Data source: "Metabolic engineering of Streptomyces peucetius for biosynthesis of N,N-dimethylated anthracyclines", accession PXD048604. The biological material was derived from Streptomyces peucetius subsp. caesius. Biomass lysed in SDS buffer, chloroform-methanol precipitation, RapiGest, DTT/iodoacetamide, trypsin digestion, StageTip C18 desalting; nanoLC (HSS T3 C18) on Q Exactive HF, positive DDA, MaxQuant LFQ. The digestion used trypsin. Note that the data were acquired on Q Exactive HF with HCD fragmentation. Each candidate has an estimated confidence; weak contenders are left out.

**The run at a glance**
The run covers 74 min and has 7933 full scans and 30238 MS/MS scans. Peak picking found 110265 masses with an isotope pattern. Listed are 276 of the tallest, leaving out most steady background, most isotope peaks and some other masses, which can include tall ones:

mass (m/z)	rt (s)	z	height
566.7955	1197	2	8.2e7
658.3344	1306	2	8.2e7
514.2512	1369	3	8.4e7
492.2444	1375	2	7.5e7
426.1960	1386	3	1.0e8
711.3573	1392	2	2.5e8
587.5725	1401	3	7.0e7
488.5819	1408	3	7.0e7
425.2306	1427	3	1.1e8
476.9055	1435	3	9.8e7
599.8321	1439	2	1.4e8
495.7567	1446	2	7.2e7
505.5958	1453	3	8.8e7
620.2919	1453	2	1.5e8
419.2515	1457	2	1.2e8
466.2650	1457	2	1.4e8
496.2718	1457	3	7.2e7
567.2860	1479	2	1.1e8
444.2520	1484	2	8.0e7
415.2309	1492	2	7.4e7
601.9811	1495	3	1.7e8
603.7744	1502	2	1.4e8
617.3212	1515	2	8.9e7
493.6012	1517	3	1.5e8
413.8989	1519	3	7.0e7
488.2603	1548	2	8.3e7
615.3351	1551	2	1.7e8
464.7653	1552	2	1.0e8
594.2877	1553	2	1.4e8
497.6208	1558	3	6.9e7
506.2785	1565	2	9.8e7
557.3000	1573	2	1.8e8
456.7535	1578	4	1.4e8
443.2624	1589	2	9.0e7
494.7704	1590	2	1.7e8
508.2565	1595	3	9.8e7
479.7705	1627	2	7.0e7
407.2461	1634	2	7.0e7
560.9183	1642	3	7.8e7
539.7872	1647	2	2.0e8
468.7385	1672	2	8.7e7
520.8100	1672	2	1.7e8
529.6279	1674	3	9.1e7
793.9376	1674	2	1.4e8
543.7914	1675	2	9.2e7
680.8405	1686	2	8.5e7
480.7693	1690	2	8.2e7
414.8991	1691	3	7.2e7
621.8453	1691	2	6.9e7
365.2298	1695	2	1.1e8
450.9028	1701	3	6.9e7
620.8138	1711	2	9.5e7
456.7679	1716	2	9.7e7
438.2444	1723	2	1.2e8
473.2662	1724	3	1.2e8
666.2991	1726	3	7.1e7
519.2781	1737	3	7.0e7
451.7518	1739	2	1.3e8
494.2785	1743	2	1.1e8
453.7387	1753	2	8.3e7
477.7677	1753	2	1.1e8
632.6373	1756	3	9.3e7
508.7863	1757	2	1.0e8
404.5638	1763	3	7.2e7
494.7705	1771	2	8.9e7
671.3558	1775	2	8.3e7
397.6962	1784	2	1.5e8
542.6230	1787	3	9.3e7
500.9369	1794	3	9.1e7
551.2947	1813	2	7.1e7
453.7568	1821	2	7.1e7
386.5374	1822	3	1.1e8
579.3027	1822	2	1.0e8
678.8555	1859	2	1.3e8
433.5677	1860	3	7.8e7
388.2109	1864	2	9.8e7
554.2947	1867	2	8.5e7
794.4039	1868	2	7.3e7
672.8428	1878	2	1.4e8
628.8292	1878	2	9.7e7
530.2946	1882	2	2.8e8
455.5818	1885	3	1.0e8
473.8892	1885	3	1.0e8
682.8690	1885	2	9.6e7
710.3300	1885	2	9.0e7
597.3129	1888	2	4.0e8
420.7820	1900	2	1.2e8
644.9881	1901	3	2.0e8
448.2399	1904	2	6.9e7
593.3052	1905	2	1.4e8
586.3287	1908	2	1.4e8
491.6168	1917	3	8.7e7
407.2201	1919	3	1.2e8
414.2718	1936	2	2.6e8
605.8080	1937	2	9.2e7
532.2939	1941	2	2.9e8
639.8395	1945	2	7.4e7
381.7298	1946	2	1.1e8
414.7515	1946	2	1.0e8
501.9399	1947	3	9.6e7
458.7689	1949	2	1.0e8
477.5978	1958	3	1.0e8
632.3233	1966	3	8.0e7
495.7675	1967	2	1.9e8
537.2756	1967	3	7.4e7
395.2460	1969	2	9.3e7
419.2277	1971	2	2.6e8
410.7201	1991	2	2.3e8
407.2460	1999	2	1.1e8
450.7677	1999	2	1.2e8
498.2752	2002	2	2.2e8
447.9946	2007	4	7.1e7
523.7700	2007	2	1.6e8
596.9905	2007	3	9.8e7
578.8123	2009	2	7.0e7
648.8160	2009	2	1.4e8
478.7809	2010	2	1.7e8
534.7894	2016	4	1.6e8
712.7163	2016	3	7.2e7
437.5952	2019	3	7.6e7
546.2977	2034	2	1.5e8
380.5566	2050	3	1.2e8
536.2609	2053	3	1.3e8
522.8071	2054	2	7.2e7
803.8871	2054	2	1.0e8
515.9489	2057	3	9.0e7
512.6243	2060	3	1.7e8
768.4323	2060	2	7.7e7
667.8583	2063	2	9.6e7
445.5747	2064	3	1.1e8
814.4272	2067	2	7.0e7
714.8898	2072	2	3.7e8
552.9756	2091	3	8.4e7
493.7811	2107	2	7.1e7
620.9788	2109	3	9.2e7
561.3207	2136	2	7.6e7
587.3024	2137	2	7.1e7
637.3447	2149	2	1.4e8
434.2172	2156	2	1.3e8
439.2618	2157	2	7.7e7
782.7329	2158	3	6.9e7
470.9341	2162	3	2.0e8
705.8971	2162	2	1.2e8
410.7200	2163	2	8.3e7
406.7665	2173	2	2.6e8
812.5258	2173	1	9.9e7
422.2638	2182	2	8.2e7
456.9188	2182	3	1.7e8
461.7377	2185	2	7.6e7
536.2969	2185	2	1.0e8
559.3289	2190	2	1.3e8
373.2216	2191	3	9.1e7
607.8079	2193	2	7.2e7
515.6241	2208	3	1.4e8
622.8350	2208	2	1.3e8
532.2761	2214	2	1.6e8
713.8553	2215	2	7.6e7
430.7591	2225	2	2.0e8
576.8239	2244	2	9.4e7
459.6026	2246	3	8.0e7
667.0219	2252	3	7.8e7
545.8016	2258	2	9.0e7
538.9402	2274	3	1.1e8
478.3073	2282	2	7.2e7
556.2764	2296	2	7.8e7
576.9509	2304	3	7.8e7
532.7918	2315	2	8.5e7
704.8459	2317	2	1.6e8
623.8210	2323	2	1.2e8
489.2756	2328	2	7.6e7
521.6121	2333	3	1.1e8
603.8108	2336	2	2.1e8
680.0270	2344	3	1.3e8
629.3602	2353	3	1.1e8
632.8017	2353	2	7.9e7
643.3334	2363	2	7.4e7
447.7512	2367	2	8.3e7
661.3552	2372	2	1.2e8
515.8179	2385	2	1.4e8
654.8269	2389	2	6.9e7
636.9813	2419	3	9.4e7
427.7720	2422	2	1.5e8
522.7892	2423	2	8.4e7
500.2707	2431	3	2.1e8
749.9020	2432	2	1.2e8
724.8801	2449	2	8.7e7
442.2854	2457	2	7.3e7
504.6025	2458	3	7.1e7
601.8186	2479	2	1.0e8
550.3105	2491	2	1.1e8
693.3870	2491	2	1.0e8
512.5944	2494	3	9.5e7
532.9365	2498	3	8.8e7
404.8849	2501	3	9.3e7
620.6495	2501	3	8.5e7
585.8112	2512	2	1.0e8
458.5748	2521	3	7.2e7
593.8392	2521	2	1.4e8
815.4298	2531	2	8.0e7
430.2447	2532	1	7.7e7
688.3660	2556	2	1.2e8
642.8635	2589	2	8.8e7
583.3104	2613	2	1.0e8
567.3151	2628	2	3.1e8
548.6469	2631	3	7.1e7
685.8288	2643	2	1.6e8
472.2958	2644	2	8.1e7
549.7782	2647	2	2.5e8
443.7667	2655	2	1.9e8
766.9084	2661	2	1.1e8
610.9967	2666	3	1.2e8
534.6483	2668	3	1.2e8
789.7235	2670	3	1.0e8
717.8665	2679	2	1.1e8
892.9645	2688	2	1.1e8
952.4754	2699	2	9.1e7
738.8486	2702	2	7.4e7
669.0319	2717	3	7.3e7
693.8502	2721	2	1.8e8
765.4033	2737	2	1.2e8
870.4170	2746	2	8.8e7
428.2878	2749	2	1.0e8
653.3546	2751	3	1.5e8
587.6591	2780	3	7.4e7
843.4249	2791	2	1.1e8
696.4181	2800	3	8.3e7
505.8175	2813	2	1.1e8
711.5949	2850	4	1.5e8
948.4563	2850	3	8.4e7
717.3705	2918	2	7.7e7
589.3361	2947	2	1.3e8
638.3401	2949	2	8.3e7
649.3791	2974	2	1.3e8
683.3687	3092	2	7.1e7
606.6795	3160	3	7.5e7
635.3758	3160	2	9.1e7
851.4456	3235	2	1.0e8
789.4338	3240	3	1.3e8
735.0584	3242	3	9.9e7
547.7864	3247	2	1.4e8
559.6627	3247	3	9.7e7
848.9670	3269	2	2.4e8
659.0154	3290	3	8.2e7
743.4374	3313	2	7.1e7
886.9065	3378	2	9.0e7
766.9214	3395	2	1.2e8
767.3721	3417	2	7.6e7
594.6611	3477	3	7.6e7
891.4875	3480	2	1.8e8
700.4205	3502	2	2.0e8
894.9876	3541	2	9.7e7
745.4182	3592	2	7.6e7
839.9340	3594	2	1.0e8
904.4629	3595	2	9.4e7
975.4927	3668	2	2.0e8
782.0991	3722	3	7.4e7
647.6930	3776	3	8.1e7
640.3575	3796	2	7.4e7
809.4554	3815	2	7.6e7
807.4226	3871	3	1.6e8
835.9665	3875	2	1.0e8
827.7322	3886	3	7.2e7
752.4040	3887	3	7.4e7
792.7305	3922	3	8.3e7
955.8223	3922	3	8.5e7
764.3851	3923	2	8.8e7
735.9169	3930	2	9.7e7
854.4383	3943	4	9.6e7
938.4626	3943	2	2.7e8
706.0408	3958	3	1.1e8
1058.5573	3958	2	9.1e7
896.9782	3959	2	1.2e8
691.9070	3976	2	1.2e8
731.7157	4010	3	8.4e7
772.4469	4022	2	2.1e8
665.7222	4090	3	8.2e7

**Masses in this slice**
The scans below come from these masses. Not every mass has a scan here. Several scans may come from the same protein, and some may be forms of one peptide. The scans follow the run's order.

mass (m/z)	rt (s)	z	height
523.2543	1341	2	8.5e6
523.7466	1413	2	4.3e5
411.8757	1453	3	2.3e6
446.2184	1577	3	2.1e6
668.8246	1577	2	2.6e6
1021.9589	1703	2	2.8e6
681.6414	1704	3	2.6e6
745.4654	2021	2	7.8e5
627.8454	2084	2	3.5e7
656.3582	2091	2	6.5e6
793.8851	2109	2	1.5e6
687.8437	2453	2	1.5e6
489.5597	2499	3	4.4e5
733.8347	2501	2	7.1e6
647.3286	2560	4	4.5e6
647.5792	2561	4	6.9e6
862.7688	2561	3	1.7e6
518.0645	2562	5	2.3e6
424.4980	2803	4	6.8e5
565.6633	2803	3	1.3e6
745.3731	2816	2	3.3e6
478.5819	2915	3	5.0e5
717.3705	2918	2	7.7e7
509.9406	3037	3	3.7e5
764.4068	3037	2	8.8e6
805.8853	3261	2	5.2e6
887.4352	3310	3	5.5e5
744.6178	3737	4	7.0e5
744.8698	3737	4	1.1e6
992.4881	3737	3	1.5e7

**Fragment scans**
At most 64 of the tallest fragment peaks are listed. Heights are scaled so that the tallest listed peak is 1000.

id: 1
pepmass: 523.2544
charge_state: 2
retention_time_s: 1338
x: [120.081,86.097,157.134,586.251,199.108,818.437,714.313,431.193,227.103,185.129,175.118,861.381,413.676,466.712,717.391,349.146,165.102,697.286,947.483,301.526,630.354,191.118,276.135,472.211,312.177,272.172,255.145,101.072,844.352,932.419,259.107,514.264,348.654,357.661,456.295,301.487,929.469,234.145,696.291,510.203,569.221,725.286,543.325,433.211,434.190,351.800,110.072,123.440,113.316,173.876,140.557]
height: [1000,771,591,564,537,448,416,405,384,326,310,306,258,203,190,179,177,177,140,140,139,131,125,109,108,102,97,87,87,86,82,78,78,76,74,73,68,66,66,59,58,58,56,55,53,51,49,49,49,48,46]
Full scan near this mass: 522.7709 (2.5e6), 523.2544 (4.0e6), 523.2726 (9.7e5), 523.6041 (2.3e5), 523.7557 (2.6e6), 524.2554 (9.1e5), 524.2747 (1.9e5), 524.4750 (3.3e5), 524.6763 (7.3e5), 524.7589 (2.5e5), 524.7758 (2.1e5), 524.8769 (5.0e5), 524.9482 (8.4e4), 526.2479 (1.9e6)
ID: LAFQNC[+57.0215]HR
Reliability: confident
Peak labels: immonium L/I (86.097), immonium Q (101.072), immonium H (110.072), immonium F (120.081), a2 (157.134), y1 (175.118), b2 (185.129), int(FQ) (276.135), y2 (312.177), y5-NH3++ (349.146), y5++ (357.661), y6++ (431.193), y7++ (466.712), y3 (472.211), y4-NH3 (569.221), y4 (586.251), y5-NH3 (697.286), y5 (714.313), y6-NH3 (844.352), y6 (861.381), y7 (932.419)
Probable co-eluting peptide: PETSSSALPR, charge 2, m/z 522.77; its peaks: b2 (227.103), y2 (272.172), y4 (456.295), y5 (543.325), y6 (630.354), y7 (717.391), y8 (818.437), y9 (947.483)

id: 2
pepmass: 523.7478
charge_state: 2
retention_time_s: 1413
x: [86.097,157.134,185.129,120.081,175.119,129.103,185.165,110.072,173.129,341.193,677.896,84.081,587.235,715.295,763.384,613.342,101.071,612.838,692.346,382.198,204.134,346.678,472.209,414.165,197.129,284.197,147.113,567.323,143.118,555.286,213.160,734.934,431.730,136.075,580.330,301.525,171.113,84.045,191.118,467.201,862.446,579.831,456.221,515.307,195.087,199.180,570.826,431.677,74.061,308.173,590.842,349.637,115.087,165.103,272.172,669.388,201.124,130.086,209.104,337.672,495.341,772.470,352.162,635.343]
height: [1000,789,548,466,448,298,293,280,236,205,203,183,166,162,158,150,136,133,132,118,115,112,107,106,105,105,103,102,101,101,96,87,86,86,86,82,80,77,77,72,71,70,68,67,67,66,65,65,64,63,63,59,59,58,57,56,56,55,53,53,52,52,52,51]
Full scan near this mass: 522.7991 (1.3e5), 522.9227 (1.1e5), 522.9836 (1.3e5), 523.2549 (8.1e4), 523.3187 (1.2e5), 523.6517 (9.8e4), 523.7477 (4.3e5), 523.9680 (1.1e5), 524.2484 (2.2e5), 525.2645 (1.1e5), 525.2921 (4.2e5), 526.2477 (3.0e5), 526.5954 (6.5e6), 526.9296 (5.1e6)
Relative to scan 1, the neutral mass is about 0.99 Da heavier. Recurring here: scan 1's b2, y1 and y3. Shifted by that mass, divided by the ion's charge: scan 1's y4 to 587.235, y5 to 715.295, y7++ to 467.201.
ID: LAFQN[+0.9840]C[+57.0215]HR
Reliability: confident
Peak labels: immonium Q-NH3 (84.045), immonium L/I (86.097), immonium Q (101.071), immonium H (110.072), immonium F (120.081), a2 (157.134), y1 (175.119), b2 (185.129), y5-NH3++ (349.637), y7++ (467.201), y3 (472.209), y4 (587.235), y5 (715.295)

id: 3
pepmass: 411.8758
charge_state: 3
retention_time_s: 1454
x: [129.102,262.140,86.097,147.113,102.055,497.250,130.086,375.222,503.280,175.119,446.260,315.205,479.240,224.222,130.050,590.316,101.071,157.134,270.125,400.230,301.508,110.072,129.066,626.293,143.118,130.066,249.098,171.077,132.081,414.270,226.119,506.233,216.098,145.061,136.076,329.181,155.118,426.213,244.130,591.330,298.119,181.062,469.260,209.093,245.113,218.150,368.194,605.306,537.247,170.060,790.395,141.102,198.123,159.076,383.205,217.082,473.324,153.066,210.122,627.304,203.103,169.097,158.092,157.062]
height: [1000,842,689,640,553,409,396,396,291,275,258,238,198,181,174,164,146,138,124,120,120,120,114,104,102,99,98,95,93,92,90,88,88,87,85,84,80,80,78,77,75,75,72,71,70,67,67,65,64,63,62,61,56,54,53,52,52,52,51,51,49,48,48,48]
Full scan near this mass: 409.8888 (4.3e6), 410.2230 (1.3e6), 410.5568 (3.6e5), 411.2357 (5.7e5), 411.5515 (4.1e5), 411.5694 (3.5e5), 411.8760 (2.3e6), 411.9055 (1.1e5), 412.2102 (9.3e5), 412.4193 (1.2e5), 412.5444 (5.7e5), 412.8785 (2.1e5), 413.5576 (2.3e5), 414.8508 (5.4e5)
ID: EWKAESGAIDK
Reliability: confident
Peak labels: immonium L/I (86.097), int(GA-CO) (101.071), a1 (102.055), int(GA) (129.066), y1-H2O (129.102), y1-NH3 (130.086), int(SG) (145.061), y1 (147.113), int(SGA) (216.098), int(ES) (217.082), y2-H2O (244.130), y2-NH3 (245.113), y2 (262.140), b2-H2O (298.119), int(KAE) (329.181), y3 (375.222), b3-H2O (426.213), y4 (446.260), b4-H2O (497.250), y5 (503.280), y6 (590.316), b5-H2O (626.293), y8 (790.395)

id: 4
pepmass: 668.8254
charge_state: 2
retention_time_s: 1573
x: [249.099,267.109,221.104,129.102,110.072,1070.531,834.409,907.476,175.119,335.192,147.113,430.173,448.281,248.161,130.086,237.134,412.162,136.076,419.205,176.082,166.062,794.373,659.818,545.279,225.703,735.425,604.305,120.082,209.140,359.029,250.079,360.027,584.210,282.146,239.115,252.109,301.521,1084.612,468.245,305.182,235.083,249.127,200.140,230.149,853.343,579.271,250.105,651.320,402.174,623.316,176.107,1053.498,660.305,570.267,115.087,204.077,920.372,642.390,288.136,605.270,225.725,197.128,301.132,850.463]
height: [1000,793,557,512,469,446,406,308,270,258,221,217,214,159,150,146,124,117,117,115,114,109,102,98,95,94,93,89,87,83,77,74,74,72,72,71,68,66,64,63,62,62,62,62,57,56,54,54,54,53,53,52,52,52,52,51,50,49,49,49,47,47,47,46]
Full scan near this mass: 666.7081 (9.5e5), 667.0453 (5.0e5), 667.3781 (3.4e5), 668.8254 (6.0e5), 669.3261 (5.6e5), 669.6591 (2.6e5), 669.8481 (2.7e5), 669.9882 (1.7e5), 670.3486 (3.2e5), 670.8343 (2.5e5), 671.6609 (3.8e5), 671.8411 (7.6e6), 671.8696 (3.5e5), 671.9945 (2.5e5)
ID: EHYGDTSVLSTK
Reliability: confident
Peak labels: immonium H (110.072), y1-H2O (129.102), y1-NH3 (130.086), immonium Y (136.076), y1 (147.113), y2-H2O (230.149), a2 (239.115), y2 (248.161), b2-H2O (249.099), b2 (267.109), int(HY) (301.132), y3 (335.192), a3 (402.174), b3-H2O (412.162), b3 (430.173), y4 (448.281), b5-H2O (584.210), y11++ (604.305), precursor-H2O++ (659.818), precursor-NH3++ (660.305), y7 (735.425), y8 (850.463), y9 (907.476), y10-NH3 (1053.498), y10 (1070.531)

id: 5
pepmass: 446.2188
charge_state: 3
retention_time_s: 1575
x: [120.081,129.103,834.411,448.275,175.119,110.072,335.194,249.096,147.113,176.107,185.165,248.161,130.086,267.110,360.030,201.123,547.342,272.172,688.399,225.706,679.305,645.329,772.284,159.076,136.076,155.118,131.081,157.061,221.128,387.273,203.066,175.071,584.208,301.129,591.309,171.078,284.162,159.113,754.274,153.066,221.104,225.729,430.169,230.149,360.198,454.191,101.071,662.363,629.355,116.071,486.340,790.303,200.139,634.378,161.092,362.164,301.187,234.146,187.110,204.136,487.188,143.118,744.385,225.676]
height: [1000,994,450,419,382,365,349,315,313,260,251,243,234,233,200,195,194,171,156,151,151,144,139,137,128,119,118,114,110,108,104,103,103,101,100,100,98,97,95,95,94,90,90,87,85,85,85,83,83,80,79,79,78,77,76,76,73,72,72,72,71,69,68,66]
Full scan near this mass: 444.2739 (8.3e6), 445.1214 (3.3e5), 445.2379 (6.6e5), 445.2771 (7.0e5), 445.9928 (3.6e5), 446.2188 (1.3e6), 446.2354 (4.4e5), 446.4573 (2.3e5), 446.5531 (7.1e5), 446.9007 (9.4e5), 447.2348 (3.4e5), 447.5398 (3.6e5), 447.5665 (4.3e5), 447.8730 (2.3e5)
Same neutral mass as scan 4, in a different charge state and at about the same time. Shared peaks include scan 4's b2, b3, y1, y2, y3 and y4.
ID: EHYGDTSVLSTK
Reliability: confident
Peak labels: immonium H (110.072), y2-NH3++ (116.071), y1-H2O (129.103), y1-NH3 (130.086), immonium Y (136.076), y1 (147.113), y2-H2O (230.149), y2 (248.161), b2-H2O (249.096), b2 (267.110), y3 (335.194), b3 (430.169), y4 (448.275), b4 (487.188), y5 (547.342), b5-H2O (584.208), y6 (634.378), b7-H2O (772.284), b7 (790.303)

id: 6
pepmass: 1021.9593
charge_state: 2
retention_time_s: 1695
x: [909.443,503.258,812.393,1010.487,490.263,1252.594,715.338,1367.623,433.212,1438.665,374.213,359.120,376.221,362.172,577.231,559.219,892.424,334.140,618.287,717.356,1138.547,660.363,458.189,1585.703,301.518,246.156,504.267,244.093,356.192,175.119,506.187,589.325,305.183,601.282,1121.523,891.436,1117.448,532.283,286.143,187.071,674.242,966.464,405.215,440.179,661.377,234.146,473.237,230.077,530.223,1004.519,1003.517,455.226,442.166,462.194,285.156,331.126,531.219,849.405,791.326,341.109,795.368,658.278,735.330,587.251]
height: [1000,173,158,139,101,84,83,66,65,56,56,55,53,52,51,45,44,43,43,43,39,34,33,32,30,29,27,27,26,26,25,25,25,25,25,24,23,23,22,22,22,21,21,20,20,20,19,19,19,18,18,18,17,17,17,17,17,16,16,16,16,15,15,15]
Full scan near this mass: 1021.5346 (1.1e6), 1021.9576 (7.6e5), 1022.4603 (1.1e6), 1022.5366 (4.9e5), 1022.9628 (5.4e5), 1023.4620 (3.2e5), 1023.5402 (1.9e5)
ID: VDGGEFADNQTPPPDEQAR
Reliability: confident
Peak labels: y1 (175.119), int(GE) (187.071), int(DN) (230.077), int(GGE) (244.093), y2 (246.156), int(GEF) (334.140), int(DGGE) (359.120), y3 (374.213), b5-H2O (440.179), b5 (458.189), y4 (503.258), b6-H2O (587.251), y5 (618.287), b7-H2O (658.278), y6 (715.338), b8 (791.326), y7-NH3 (795.368), y7 (812.393), y8-H2O (891.436), y8-NH3 (892.424), y8 (909.443), y9 (1010.487), b11-NH3 (1117.448), y10-NH3 (1121.523), y10 (1138.547), y11 (1252.594), y12 (1367.623), y13 (1438.665), y14 (1585.703)

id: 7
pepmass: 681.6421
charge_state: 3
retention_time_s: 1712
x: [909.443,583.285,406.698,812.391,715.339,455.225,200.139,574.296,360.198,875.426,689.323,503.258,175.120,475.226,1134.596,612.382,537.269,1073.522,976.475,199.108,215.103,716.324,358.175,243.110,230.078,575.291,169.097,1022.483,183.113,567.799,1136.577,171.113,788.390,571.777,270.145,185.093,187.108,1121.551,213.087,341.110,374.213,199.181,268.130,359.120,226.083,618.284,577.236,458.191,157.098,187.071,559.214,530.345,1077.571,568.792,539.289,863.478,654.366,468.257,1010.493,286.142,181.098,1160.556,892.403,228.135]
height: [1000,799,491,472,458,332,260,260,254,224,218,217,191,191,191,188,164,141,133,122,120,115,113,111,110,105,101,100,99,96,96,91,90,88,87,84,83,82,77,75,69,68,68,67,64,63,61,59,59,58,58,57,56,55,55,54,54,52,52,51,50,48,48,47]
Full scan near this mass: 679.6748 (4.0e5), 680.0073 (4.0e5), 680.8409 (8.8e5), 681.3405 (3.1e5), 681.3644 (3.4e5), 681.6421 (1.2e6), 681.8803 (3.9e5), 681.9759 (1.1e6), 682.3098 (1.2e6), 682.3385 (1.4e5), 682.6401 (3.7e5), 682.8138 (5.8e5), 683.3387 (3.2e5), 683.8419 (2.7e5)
The same neutral mass as scan 6, at another charge and at about the same time. Recurring here: that scan's y1, y3, y4, y5, y6, y7, y8 and y9.
ID: VDGGEFADNQTPPPDEQAR
Reliability: confident
Peak labels: y1 (175.120), a2 (187.108), b2 (215.103), int(DGG) (230.078), y6++ (358.175), int(DGGE) (359.120), y3 (374.213), y7++ (406.698), y8++ (455.225), b5 (458.191), y4 (503.258), y5 (618.284), y6 (715.339), y7 (812.391), y8 (909.443), y9 (1010.493)

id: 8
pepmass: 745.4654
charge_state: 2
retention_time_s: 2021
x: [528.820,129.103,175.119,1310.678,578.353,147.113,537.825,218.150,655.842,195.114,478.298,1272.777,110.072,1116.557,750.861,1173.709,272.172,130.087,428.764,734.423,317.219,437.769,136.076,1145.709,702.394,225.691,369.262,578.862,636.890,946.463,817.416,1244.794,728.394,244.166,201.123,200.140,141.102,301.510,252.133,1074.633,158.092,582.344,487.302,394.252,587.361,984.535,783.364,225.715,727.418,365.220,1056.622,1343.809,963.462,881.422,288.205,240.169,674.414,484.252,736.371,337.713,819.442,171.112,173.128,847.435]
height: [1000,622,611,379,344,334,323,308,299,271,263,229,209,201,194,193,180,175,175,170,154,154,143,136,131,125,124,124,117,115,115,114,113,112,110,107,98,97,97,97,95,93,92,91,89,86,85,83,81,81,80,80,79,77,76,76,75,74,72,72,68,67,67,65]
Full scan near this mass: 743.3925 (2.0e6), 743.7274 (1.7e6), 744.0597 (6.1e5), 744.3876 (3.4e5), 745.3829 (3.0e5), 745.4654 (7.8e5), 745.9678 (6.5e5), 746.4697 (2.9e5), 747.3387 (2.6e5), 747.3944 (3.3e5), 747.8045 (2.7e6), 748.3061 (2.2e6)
ID: VLRPHALSVTVVAK
Reliability: confident
Peak labels: immonium H (110.072), y1-H2O (129.103), y1-NH3 (130.087), y1 (147.113), int(VA) (171.112), y2-H2O (200.140), y2-NH3 (201.123), y2 (218.150), y3 (317.219), b3 (369.262), b7++ (394.252), b8-H2O++ (428.764), b8++ (437.769), b9-H2O++ (478.298), b9++ (487.302), b10-H2O++ (528.820), b10++ (537.825), b11-H2O++ (578.353), b11++ (587.361), b12++ (636.890), b6 (674.414), b10-H2O (1056.622), b10 (1074.633), a11 (1145.709), b11 (1173.709), b12 (1272.777), b13 (1343.809)

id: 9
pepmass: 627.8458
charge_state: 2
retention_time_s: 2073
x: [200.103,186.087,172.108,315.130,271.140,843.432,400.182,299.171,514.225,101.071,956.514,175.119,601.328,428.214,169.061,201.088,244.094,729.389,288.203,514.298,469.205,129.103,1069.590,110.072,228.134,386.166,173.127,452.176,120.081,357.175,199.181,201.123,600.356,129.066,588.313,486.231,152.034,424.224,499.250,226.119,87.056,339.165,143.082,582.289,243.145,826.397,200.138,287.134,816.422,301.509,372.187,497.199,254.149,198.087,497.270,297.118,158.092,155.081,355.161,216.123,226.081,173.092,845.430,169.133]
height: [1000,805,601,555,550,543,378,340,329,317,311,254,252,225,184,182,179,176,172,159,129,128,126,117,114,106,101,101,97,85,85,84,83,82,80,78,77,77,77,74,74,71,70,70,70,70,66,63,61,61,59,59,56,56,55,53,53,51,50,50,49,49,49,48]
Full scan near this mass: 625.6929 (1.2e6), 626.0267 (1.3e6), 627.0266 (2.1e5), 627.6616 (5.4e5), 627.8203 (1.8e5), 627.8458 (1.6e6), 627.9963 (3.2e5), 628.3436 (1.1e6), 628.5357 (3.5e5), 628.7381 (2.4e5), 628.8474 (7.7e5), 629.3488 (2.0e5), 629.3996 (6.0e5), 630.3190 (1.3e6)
ID: GQLLNQSPELR
Reliability: confident
Peak labels: immonium N (87.056), immonium Q (101.071), a2 (158.092), b2-NH3 (169.061), y1 (175.119), b2 (186.087), y2 (288.203), b3 (299.171), y4-NH3 (497.270), y4 (514.298), y5 (601.328), y6 (729.389), y7-NH3 (826.397), y7 (843.432), y8 (956.514), y9 (1069.590)

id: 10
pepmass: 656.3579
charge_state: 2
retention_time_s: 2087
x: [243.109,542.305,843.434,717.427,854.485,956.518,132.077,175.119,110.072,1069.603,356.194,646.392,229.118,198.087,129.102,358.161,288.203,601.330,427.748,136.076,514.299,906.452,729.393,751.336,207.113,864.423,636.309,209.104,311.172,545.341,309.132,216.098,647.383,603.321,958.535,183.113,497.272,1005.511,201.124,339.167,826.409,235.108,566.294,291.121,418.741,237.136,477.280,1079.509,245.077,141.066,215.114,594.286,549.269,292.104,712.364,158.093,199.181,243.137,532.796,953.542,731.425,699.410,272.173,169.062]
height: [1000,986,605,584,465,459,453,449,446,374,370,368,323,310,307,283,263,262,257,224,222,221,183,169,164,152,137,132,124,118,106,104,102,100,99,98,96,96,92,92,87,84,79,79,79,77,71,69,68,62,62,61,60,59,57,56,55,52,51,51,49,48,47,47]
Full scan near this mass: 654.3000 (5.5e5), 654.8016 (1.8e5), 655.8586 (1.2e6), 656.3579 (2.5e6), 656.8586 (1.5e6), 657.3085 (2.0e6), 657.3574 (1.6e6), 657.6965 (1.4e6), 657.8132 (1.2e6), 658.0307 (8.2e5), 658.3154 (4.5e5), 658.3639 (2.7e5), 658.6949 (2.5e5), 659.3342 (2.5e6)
Compared with scan 9, the neutral mass is about 57.02 Da heavier. Shared peaks include that scan's y1, y2, y4, y5, y6, y7, y8 and y9. Moved by the same mass: that scan's b2 to 243.109, b3 to 356.194.
ID: [+57.0215]-GQLLNQSPELR
Reliability: leaning
Peak labels: y1-NH3 (158.093), y1 (175.119), a2 (215.114), b2 (243.109), y2 (288.203), b3-NH3 (339.167), b3 (356.194), y4-NH3 (497.272), y4 (514.299), b5-NH3 (566.294), y5 (601.330), y6-NH3 (712.364), y6 (729.393), y7-NH3 (826.409), y7 (843.434), y8 (956.518), y9 (1069.603)

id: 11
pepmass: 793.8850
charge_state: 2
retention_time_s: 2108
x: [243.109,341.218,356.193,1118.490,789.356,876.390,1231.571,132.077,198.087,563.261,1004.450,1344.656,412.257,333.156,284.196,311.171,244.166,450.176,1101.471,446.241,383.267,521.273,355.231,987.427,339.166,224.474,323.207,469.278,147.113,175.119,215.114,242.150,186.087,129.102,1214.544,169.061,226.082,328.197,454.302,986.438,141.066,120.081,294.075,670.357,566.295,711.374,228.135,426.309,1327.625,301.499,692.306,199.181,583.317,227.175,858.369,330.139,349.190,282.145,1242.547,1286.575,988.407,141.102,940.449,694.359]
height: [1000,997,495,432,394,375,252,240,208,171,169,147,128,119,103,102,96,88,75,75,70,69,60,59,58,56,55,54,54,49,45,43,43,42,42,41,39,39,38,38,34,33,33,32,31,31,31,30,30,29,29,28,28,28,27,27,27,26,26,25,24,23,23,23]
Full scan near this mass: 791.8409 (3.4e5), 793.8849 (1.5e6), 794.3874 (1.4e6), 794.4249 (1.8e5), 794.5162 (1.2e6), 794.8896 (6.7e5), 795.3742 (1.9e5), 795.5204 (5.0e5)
ID: [+57.0215]-GQLLNQSPELRDC[+57.0215]
Reliability: tentative
Peak labels: int(LL-CO) (199.181), a2 (215.114), b2-NH3 (226.082), int(LL) (227.175), int(LN) (228.135), int(QL) (242.150), b2 (243.109), y2 (294.075), a3 (328.197), int(NQS) (330.139), b3-NH3 (339.166), int(LLN) (341.218), int(QLL) (355.231), b3 (356.193), y3 (450.176), b4 (469.278), y4 (563.261), b5-NH3 (566.295), b5 (583.317), y5 (692.306), b6-NH3 (694.359), b6 (711.374), y6 (789.356), y7 (876.390), y8-H2O (986.438), y8-NH3 (987.427), y8 (1004.450), y9-NH3 (1101.471), y9 (1118.490), y10-NH3 (1214.544), y10 (1231.571), y11-NH3 (1327.625), y11 (1344.656)

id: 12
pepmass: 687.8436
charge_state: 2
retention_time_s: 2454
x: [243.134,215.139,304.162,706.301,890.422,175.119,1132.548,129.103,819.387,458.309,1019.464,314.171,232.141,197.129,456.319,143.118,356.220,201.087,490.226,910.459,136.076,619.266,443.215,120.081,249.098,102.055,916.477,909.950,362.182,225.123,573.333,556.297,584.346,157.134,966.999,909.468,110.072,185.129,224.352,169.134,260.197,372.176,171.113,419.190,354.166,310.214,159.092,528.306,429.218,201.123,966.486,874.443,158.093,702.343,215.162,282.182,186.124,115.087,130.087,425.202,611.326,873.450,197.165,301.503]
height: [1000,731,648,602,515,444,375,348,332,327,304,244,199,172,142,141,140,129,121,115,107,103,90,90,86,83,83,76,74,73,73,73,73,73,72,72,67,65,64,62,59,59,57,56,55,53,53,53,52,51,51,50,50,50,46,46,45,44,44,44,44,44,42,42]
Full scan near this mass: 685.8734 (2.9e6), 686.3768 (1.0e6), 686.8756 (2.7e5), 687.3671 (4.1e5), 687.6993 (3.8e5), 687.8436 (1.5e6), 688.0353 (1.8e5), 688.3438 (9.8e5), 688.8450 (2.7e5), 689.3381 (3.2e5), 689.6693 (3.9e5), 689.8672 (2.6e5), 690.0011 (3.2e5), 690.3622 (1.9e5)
ID: IELEAISEADER
Reliability: confident
Peak labels: immonium E (102.055), int(AI-CO) (157.134), y1-NH3 (158.093), y1 (175.119), int(AI) (185.129), int(EA) (201.087), int(IS) (201.123), a2 (215.139), b2-H2O (225.123), b2 (243.134), y2 (304.162), int(LEA) (314.171), int(ELE-H2O) (354.166), b3 (356.220), int(ELE) (372.176), y3 (419.190), int(ELEA) (443.215), y4 (490.226), a5 (528.306), b5 (556.297), y5 (619.266), y6 (706.301), y7 (819.387), y8 (890.422), y9 (1019.464), y10 (1132.548)

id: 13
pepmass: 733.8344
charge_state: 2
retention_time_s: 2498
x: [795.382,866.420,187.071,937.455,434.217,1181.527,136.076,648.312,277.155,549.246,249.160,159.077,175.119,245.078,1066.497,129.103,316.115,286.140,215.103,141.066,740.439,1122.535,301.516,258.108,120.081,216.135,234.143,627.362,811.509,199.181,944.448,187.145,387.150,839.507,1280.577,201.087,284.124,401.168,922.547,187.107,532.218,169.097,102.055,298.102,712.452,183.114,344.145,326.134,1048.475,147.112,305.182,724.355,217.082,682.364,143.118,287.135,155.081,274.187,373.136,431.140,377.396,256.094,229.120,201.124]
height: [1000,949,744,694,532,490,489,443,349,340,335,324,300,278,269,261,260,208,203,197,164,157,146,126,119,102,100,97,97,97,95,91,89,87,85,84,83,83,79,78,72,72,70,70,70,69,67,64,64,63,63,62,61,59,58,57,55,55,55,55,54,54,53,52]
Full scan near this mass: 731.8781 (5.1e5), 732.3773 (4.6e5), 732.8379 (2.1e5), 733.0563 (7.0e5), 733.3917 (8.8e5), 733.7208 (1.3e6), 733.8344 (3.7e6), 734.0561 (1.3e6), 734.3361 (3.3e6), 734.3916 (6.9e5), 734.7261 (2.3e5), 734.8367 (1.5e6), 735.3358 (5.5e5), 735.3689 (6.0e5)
ID: GEVDEAAFVDC[+57.0215]VR
Reliability: confident
Peak labels: immonium E (102.055), immonium F (120.081), a2 (159.077), y1 (175.119), b2 (187.071), int(VD-CO) (187.107), int(EA) (201.087), int(EV-CO) (201.124), int(VD) (215.103), int(DE-CO) (217.082), int(EV) (229.120), int(DE) (245.078), y2 (274.187), b3 (286.140), int(DEA-H2O) (298.102), int(DEA) (316.115), int(EVD-H2O) (326.134), int(EVD) (344.145), int(DEAA) (387.150), b4 (401.168), y3 (434.217), y4-NH3 (532.218), y4 (549.246), y5 (648.312), y6 (795.382), y7 (866.420), y8 (937.455), y9 (1066.497), y10 (1181.527)

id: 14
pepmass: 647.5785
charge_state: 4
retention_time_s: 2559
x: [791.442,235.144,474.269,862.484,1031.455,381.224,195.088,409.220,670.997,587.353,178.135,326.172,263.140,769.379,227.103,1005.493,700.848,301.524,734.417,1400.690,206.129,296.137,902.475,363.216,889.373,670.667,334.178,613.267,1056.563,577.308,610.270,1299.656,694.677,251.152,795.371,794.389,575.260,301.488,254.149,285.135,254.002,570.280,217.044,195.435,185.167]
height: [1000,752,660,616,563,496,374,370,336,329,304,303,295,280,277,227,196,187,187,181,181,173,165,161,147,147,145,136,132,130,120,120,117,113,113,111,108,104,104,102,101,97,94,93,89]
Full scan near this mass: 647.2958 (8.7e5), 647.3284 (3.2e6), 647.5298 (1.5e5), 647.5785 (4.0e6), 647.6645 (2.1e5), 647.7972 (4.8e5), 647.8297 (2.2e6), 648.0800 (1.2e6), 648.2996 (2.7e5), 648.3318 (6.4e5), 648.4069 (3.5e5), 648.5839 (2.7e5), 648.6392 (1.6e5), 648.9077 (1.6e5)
ID: LTGHPAPEVFHTNEGHAGFLGLER isolated at M+1
Reliability: confident
Peak labels: int(GH) (195.088), int(PE) (227.103), b3-H2O (254.149), int(FH) (285.135), int(TGH) (296.137), int(PEV) (326.172), a4 (381.224), b4 (409.220), y4 (474.269), b6 (577.308), y5 (587.353), y18+++ (670.667), y18+++ isotope (670.997), y13++ (700.848), y6 (734.417), y14++ (769.379), y7 (791.442), b15++ (794.389), y8 (862.484), b9 (902.475), y18++ (1005.493), y10 (1056.563), y12 (1299.656), y13 (1400.690)

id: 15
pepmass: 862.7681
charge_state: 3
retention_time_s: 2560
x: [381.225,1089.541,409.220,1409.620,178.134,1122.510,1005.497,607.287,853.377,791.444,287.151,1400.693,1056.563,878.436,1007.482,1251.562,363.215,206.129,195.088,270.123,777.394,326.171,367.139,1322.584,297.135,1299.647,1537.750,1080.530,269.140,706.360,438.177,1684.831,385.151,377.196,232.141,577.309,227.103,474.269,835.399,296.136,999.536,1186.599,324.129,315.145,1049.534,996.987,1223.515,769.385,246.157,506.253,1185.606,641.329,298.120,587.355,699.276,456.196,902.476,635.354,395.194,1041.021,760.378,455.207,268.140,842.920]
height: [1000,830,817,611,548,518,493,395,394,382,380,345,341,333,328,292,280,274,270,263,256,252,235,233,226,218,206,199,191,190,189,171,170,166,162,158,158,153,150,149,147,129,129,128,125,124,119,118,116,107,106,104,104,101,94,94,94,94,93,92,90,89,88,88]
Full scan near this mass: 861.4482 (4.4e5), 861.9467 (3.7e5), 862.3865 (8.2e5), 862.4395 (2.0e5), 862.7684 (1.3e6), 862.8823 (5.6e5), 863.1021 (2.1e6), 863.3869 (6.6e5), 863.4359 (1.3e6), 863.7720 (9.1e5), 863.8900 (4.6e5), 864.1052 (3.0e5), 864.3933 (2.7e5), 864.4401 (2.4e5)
ID: LTGHPAPEVFHTNEGHAGFLGLER
Reliability: confident
Peak labels: int(TGH) (296.136), int(EGH) (324.129), int(PEV) (326.171), a4 (381.225), int(PAPE) (395.194), b4 (409.220), int(NEGH) (438.177), y4 (474.269), b6 (577.309), y5 (587.355), y12-H2O++ (641.329), y14-H2O++ (760.378), y14++ (769.385), y7 (791.444), y15++ (842.920), b9 (902.476), y18-NH3++ (996.987), y9 (999.536), y18++ (1005.497), y19++ (1041.021), b10 (1049.534), y10 (1056.563), y20-H2O++ (1080.530), y20++ (1089.541), y11 (1185.606), b11 (1186.599), y12 (1299.647), y13 (1400.693), y14 (1537.750), y15 (1684.831)

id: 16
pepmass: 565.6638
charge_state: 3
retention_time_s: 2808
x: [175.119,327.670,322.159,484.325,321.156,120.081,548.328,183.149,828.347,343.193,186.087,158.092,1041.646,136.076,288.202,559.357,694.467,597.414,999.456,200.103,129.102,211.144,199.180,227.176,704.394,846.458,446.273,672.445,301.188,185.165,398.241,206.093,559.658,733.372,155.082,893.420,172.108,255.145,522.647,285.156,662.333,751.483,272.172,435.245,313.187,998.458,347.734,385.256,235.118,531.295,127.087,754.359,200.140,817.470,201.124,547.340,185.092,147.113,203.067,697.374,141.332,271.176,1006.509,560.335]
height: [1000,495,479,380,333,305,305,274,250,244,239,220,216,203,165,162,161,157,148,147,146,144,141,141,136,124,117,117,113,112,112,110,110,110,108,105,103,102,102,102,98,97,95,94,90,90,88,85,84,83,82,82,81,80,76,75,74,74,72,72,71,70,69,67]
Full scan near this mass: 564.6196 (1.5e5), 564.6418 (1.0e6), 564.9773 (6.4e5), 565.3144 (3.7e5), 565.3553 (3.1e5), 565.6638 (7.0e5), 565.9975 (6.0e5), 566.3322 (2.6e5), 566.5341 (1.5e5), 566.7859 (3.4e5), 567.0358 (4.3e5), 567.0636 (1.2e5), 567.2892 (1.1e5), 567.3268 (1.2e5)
ID: ERRPDAAGGILLSALR
Reliability: fairly confident
Peak labels: y1-NH3 (158.092), y1 (175.119), int(AGG) (186.087), int(AAG) (200.103), y2-NH3 (271.176), y2 (288.202), b5++ (327.670), y4 (446.273), y15+++ (522.647), y5 (559.357), precursor-H2O+++ (559.658), y6 (672.445), b14++ (704.394), b9-NH3 (893.420), b10-NH3 (1006.509), y11 (1041.646)

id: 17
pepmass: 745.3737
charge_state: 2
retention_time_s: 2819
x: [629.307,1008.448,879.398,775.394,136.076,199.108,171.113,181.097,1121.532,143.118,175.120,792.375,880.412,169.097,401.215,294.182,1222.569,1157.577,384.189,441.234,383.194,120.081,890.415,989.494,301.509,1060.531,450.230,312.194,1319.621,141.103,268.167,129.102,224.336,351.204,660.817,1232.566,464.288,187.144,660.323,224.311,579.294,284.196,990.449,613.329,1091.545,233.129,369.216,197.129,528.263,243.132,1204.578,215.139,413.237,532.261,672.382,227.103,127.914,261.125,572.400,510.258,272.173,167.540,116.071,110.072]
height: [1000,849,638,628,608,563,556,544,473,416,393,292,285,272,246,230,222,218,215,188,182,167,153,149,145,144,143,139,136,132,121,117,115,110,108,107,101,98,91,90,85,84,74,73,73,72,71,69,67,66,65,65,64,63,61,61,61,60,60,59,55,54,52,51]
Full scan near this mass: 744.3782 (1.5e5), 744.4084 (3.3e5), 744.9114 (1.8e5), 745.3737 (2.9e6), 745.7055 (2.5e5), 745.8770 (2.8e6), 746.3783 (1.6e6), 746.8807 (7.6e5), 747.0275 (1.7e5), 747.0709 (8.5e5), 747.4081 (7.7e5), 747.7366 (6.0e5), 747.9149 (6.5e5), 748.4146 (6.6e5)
ID: GLPTIESYPMPER
Reliability: confident
Peak labels: immonium Y (136.076), a2 (143.118), b2 (171.113), y1 (175.120), int(PT-H2O) (181.097), int(TI-CO) (187.144), int(TI-H2O) (197.129), int(PT) (199.108), int(TI) (215.139), int(PE) (227.103), int(YP-CO) (233.129), int(IE) (243.132), int(YP) (261.125), b3 (268.167), int(LPT-H2O) (294.182), int(LPT) (312.194), b4-H2O (351.204), b4 (369.216), y3-NH3 (384.189), y3 (401.215), int(PTIE) (441.234), b5-H2O (464.288), y4 (532.261), y5 (629.307), y11++ (660.323), y6 (792.375), y7 (879.398), y8-H2O (990.449), y8 (1008.448), y9 (1121.532), y10-H2O (1204.578), y10 (1222.569), y11 (1319.621)
Probable co-eluting peptide: GIYPAVDPLDSTSR, charge 2, m/z 745.88; its peaks: y4 (450.230), y7 (775.394), y9 (989.494), y10 (1060.531), y11 (1157.577)

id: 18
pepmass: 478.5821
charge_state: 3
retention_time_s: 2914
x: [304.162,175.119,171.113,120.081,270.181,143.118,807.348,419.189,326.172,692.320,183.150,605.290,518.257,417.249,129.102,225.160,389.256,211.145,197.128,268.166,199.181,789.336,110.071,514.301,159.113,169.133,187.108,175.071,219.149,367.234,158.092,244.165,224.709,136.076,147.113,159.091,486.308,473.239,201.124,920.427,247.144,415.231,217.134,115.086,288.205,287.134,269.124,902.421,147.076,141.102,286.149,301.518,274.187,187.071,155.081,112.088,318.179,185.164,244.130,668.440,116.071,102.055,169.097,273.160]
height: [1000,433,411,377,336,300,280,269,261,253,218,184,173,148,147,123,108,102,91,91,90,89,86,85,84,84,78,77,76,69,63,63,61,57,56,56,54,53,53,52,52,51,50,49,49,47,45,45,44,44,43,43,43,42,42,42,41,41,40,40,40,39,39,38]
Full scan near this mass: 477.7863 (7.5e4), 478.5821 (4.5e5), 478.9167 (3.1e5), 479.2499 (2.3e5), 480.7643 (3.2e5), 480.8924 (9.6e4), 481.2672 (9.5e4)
ID: VAVFPLDSSVDER
Reliability: confident
Peak labels: immonium E (102.055), immonium R-NH3 (112.088), immonium F (120.081), a2 (143.118), int(SS-CO) (147.076), y1-NH3 (158.092), int(SV-CO) (159.113), int(SV-H2O) (169.097), b2 (171.113), int(SS) (175.071), y1 (175.119), int(PL-CO) (183.150), int(SV) (187.108), int(PL) (211.145), int(VF-CO) (219.149), int(VF) (247.144), b3 (270.181), y2-H2O (286.149), y2-NH3 (287.134), y2 (304.162), int(AVF) (318.179), int(PLD) (326.172), a4 (389.256), int(AVFP) (415.231), b4 (417.249), y3 (419.189), int(FPLD) (473.239), a5 (486.308), b5 (514.301), y4 (518.257), y5 (605.290), y6 (692.320), y7-H2O (789.336), y7 (807.348), y8-H2O (902.421), y8 (920.427)

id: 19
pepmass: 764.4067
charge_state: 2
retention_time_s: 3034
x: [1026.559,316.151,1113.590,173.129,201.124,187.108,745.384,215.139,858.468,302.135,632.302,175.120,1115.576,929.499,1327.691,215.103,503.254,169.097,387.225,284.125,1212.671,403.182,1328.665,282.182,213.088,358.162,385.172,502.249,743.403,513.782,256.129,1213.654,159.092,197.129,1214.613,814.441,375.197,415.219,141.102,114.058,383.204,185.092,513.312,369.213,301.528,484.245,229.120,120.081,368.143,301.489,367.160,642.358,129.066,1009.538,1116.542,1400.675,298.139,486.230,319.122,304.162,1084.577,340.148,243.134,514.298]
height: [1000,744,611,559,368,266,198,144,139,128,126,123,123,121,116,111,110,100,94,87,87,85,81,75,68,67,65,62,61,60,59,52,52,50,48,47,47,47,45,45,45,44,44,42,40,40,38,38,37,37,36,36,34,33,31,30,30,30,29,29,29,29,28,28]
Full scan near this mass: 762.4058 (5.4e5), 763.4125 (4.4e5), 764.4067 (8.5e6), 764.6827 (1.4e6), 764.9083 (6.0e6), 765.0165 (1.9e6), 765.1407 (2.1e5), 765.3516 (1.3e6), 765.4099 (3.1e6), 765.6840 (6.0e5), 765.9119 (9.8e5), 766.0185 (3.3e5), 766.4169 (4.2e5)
ID: SLDVSPALLEQAER
Reliability: confident
Peak labels: int(PA-CO) (141.102), int(PA) (169.097), a2 (173.129), y1 (175.120), int(SP) (185.092), int(VS) (187.108), b2 (201.124), int(DV) (215.103), int(LE-CO) (215.139), int(LD) (229.120), int(LE) (243.134), int(SPA) (256.129), int(PAL) (282.182), int(DVS-H2O) (284.125), b3-H2O (298.139), int(DVS) (302.135), y2 (304.162), b3 (316.151), int(SPAL) (369.213), y3 (375.197), a4 (387.225), b4 (415.219), b5-H2O (484.245), y4-NH3 (486.230), b5 (502.249), y4 (503.254), y9++ (513.782), y5 (632.302), y6 (745.384), y7 (858.468), y8 (929.499), y9-NH3 (1009.538), y9 (1026.559), y10 (1113.590), y11 (1212.671), y12 (1327.691)

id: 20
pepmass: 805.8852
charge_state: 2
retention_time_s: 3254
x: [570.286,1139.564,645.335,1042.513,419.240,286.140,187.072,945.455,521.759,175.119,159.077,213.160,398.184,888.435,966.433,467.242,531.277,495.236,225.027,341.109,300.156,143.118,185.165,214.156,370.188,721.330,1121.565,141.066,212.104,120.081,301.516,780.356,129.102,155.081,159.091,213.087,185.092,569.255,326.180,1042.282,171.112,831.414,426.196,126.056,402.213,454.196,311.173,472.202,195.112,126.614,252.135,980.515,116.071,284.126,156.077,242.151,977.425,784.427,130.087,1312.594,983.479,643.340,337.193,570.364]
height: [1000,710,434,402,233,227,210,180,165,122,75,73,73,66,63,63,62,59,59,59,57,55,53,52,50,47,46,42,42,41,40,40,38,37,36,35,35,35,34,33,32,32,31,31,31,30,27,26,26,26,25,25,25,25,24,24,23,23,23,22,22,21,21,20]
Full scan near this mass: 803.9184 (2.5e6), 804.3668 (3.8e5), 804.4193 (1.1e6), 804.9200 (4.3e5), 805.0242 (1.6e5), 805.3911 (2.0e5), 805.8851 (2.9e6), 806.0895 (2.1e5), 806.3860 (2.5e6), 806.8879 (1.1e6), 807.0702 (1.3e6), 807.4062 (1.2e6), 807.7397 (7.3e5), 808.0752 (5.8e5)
ID: GELGDPPGGWPEPFR
Reliability: confident
Peak labels: immonium F (120.081), int(LG-CO) (143.118), int(PG) (155.081), a2 (159.077), immonium W (159.091), int(LG) (171.112), y1 (175.119), int(DP-CO) (185.092), b2 (187.072), int(PP) (195.112), int(PGG) (212.104), int(DP) (213.087), int(PPG) (252.135), int(LGD) (286.140), b3 (300.156), int(PGGW) (398.184), y3-NH3 (402.213), y3 (419.240), b5-H2O (454.196), b5 (472.202), int(PPGGW) (495.236), y9++ (521.759), b6 (569.255), y10++ (570.286), y5 (645.335), b9 (780.356), y6 (831.414), y7 (888.435), y8 (945.455), b10 (966.433), y9 (1042.513), y10 (1139.564)

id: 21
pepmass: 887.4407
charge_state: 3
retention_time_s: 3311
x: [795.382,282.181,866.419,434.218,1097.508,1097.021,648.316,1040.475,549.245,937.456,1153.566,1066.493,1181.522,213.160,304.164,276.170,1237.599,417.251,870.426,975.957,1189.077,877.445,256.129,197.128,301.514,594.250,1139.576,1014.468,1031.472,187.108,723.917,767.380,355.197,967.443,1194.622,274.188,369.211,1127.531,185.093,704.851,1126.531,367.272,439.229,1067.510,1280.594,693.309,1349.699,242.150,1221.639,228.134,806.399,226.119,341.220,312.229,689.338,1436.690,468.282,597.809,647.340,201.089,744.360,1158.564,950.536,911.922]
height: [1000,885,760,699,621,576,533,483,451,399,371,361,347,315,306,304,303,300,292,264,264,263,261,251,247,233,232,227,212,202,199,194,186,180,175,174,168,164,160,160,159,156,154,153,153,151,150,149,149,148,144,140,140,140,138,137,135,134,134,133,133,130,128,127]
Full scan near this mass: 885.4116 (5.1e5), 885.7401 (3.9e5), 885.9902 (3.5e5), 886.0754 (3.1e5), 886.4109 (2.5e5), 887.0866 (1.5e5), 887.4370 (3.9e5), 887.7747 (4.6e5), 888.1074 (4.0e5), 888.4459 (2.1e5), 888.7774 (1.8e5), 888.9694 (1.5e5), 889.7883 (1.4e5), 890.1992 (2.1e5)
Compared with scan 13, the neutral mass is about 1193.65 Da heavier. Shared peaks include scan 13's y3, y4, y5, y6, y7, y8, y9 and y10.
ID: VSPALLEQAERGEVDEAAFVDC[+57.0215]VR
Reliability: confident
Peak labels: int(SP) (185.093), b2 (187.108), int(AE) (201.089), int(SPA) (256.129), y2 (274.188), int(PAL) (282.181), b4 (355.197), int(SPAL) (369.211), y3 (434.218), b5 (468.282), y4 (549.245), y5 (648.316), y6 (795.382), y7 (866.419), y16++ (911.922), y8 (937.456), y17-NH3++ (967.443), y17++ (975.957), y18-H2O++ (1031.472), y18++ (1040.475), y9 (1066.493), y19++ (1097.021), y20++ (1153.566), y10 (1181.522), y21++ (1189.077), y22++ (1237.599), y11 (1280.594)

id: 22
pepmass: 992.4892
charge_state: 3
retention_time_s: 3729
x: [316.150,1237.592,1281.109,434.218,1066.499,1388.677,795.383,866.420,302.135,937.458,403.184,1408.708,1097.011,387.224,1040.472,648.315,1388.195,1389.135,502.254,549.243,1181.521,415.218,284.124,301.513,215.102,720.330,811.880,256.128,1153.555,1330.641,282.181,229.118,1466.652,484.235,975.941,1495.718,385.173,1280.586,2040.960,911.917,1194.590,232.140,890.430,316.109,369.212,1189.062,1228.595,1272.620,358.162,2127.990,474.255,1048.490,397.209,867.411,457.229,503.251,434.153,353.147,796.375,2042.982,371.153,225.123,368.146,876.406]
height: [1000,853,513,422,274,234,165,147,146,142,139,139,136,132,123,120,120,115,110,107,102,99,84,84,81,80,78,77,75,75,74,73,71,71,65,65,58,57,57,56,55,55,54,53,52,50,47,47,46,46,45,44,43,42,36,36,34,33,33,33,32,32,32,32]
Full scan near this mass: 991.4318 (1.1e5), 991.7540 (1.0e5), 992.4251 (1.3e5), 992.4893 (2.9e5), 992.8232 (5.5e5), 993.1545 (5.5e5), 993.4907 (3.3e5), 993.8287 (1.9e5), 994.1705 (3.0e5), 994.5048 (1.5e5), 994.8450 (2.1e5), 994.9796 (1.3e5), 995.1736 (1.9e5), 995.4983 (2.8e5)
Compared with scan 21, this peptide measures about 315.15 Da heavier. The peaks in common include that scan's y11, y16++, y17++, y18++, y19++, y20++, y21++ and y22++. Shifted by that mass: that scan's b2 to 502.254 (b5 here).
ID: SLDVSPALLEQAERGEVDEAAFVDC[+57.0215]VR
Reliability: confident
Peak labels: int(DV) (215.102), int(LD) (229.118), int(SPA) (256.128), int(PAL) (282.181), int(DVS-H2O) (284.124), int(DVS) (302.135), b3 (316.150), int(SPAL) (369.212), a4 (387.224), b4-H2O (397.209), b4 (415.218), y3 (434.218), a5 (474.255), b5-H2O (484.235), b5 (502.254), y4 (549.243), y5 (648.315), y6 (795.383), y14++ (811.880), y7 (866.420), y15-H2O++ (867.411), y15++ (876.406), y16++ (911.917), y8 (937.458), y17++ (975.941), y18++ (1040.472), y9-H2O (1048.490), y9 (1066.499), y19++ (1097.011), y20++ (1153.555), y10 (1181.521), y21++ (1189.062), y22-H2O++ (1228.595), y22++ (1237.592), y23-NH3++ (1272.620), y11 (1280.586), y23++ (1281.109), y24++ (1330.641), y13 (1466.652)

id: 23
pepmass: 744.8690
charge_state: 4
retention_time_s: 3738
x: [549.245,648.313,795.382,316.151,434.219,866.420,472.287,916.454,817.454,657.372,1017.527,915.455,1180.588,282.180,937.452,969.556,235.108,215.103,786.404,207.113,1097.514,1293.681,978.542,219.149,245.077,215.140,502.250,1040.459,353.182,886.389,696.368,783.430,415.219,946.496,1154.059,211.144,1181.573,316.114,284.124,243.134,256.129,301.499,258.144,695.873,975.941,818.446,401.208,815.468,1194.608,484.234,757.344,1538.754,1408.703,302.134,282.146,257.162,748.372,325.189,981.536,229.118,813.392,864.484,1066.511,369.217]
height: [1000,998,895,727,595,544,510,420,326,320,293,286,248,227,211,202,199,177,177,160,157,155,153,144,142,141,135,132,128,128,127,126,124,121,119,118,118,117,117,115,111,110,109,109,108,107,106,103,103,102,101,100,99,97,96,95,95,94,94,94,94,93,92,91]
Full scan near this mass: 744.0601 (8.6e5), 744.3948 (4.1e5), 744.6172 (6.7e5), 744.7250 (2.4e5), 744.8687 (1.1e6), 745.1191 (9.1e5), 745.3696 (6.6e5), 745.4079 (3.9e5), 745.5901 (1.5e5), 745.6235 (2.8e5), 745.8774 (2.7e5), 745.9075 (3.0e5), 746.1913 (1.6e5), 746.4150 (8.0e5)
ID: SLDVSPALLEQAERGEVDEAAFVDC[+57.0215]VR isolated at M+1
Reliability: confident
Peak labels: int(DV) (215.103), int(LE-CO) (215.140), int(LD) (229.118), int(LE) (243.134), int(DE) (245.077), int(SPA) (256.129), y2-NH3 (257.162), int(PAL) (282.180), int(DVS-H2O) (284.124), int(DVS) (302.134), int(DEA) (316.114), b3 (316.151), b4 (415.219), y3 (434.219), b5 (502.250), y4 (549.245), y5 (648.313), b8 (783.430), y6 (795.382), y7 (866.420), y8 (937.452)

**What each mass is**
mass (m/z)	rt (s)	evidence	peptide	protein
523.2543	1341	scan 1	LAFQNC[+57.0215]HR	SCO5389 family protein (A0ABY6IER8)
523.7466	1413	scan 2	LAFQN[+0.9840]C[+57.0215]HR	SCO5389 family protein (A0ABY6IER8)
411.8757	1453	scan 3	EWKAESGAIDK	-
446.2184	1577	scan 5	EHYGDTSVLSTK	Pyruvate carboxylase (A0ABY6HZW2)
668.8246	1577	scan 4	EHYGDTSVLSTK	Pyruvate carboxylase (A0ABY6HZW2)
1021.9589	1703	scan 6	VDGGEFADNQTPPPDEQAR	SCO5389 family protein (A0ABY6IER8)
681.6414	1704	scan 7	VDGGEFADNQTPPPDEQAR	SCO5389 family protein (A0ABY6IER8)
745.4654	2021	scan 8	VLRPHALSVTVVAK	-
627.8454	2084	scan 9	GQLLNQSPELR	SCO5389 family protein (A0ABY6IER8)
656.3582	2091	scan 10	[+57.0215]-GQLLNQSPELR (uncertain)	SCO5389 family protein (A0ABY6IER8), if the peptide is right
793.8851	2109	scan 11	[+57.0215]-GQLLNQSPELRDC[+57.0215] (uncertain)	SCO5389 family protein (A0ABY6IER8), if the peptide is right
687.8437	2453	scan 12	IELEAISEADER	Pyruvate carboxylase (A0ABY6HZW2)
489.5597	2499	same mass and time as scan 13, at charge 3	GEVDEAAFVDC[+57.0215]VR	SCO5389 family protein (A0ABY6IER8)
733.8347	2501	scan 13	GEVDEAAFVDC[+57.0215]VR	SCO5389 family protein (A0ABY6IER8)
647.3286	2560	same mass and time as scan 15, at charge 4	LTGHPAPEVFHTNEGHAGFLGLER	-
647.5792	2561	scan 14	LTGHPAPEVFHTNEGHAGFLGLER isolated at M+1	-
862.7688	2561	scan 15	LTGHPAPEVFHTNEGHAGFLGLER	-
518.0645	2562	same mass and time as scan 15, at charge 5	LTGHPAPEVFHTNEGHAGFLGLER	-
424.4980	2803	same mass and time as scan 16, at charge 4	ERRPDAAGGILLSALR	-
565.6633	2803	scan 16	ERRPDAAGGILLSALR	-
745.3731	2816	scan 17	GLPTIESYPMPER	-
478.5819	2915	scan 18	VAVFPLDSSVDER	SCO5389 family protein (A0ABY6IER8)
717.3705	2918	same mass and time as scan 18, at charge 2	VAVFPLDSSVDER	SCO5389 family protein (A0ABY6IER8)
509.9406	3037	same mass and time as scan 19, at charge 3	SLDVSPALLEQAER	SCO5389 family protein (A0ABY6IER8)
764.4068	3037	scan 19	SLDVSPALLEQAER	SCO5389 family protein (A0ABY6IER8)
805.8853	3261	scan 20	GELGDPPGGWPEPFR	Pyruvate carboxylase (A0ABY6HZW2)
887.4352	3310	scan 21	VSPALLEQAERGEVDEAAFVDC[+57.0215]VR	SCO5389 family protein (A0ABY6IER8)
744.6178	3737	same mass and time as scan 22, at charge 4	SLDVSPALLEQAERGEVDEAAFVDC[+57.0215]VR	SCO5389 family protein (A0ABY6IER8)
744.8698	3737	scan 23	SLDVSPALLEQAERGEVDEAAFVDC[+57.0215]VR isolated at M+1	SCO5389 family protein (A0ABY6IER8)
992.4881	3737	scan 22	SLDVSPALLEQAERGEVDEAAFVDC[+57.0215]VR	SCO5389 family protein (A0ABY6IER8)

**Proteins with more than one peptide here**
- Scans 1, 2, 6, 7, 9, 13, 18, 19, 21, 22 and 23: 8 peptides of SCO5389 family protein (OGH68_25140, A0ABY6IER8). These scans cover residues 2-28, 47-65, 89-109 and 118-128 of its 130 residues. Scans 10 and 11 may belong here too.
- Scans 4, 5, 12 and 20: 3 peptides of Pyruvate carboxylase (OGH68_01335, A0ABY6HZW2). These scans cover residues 910-924, 973-984 and 1008-1019 of its 1126 residues.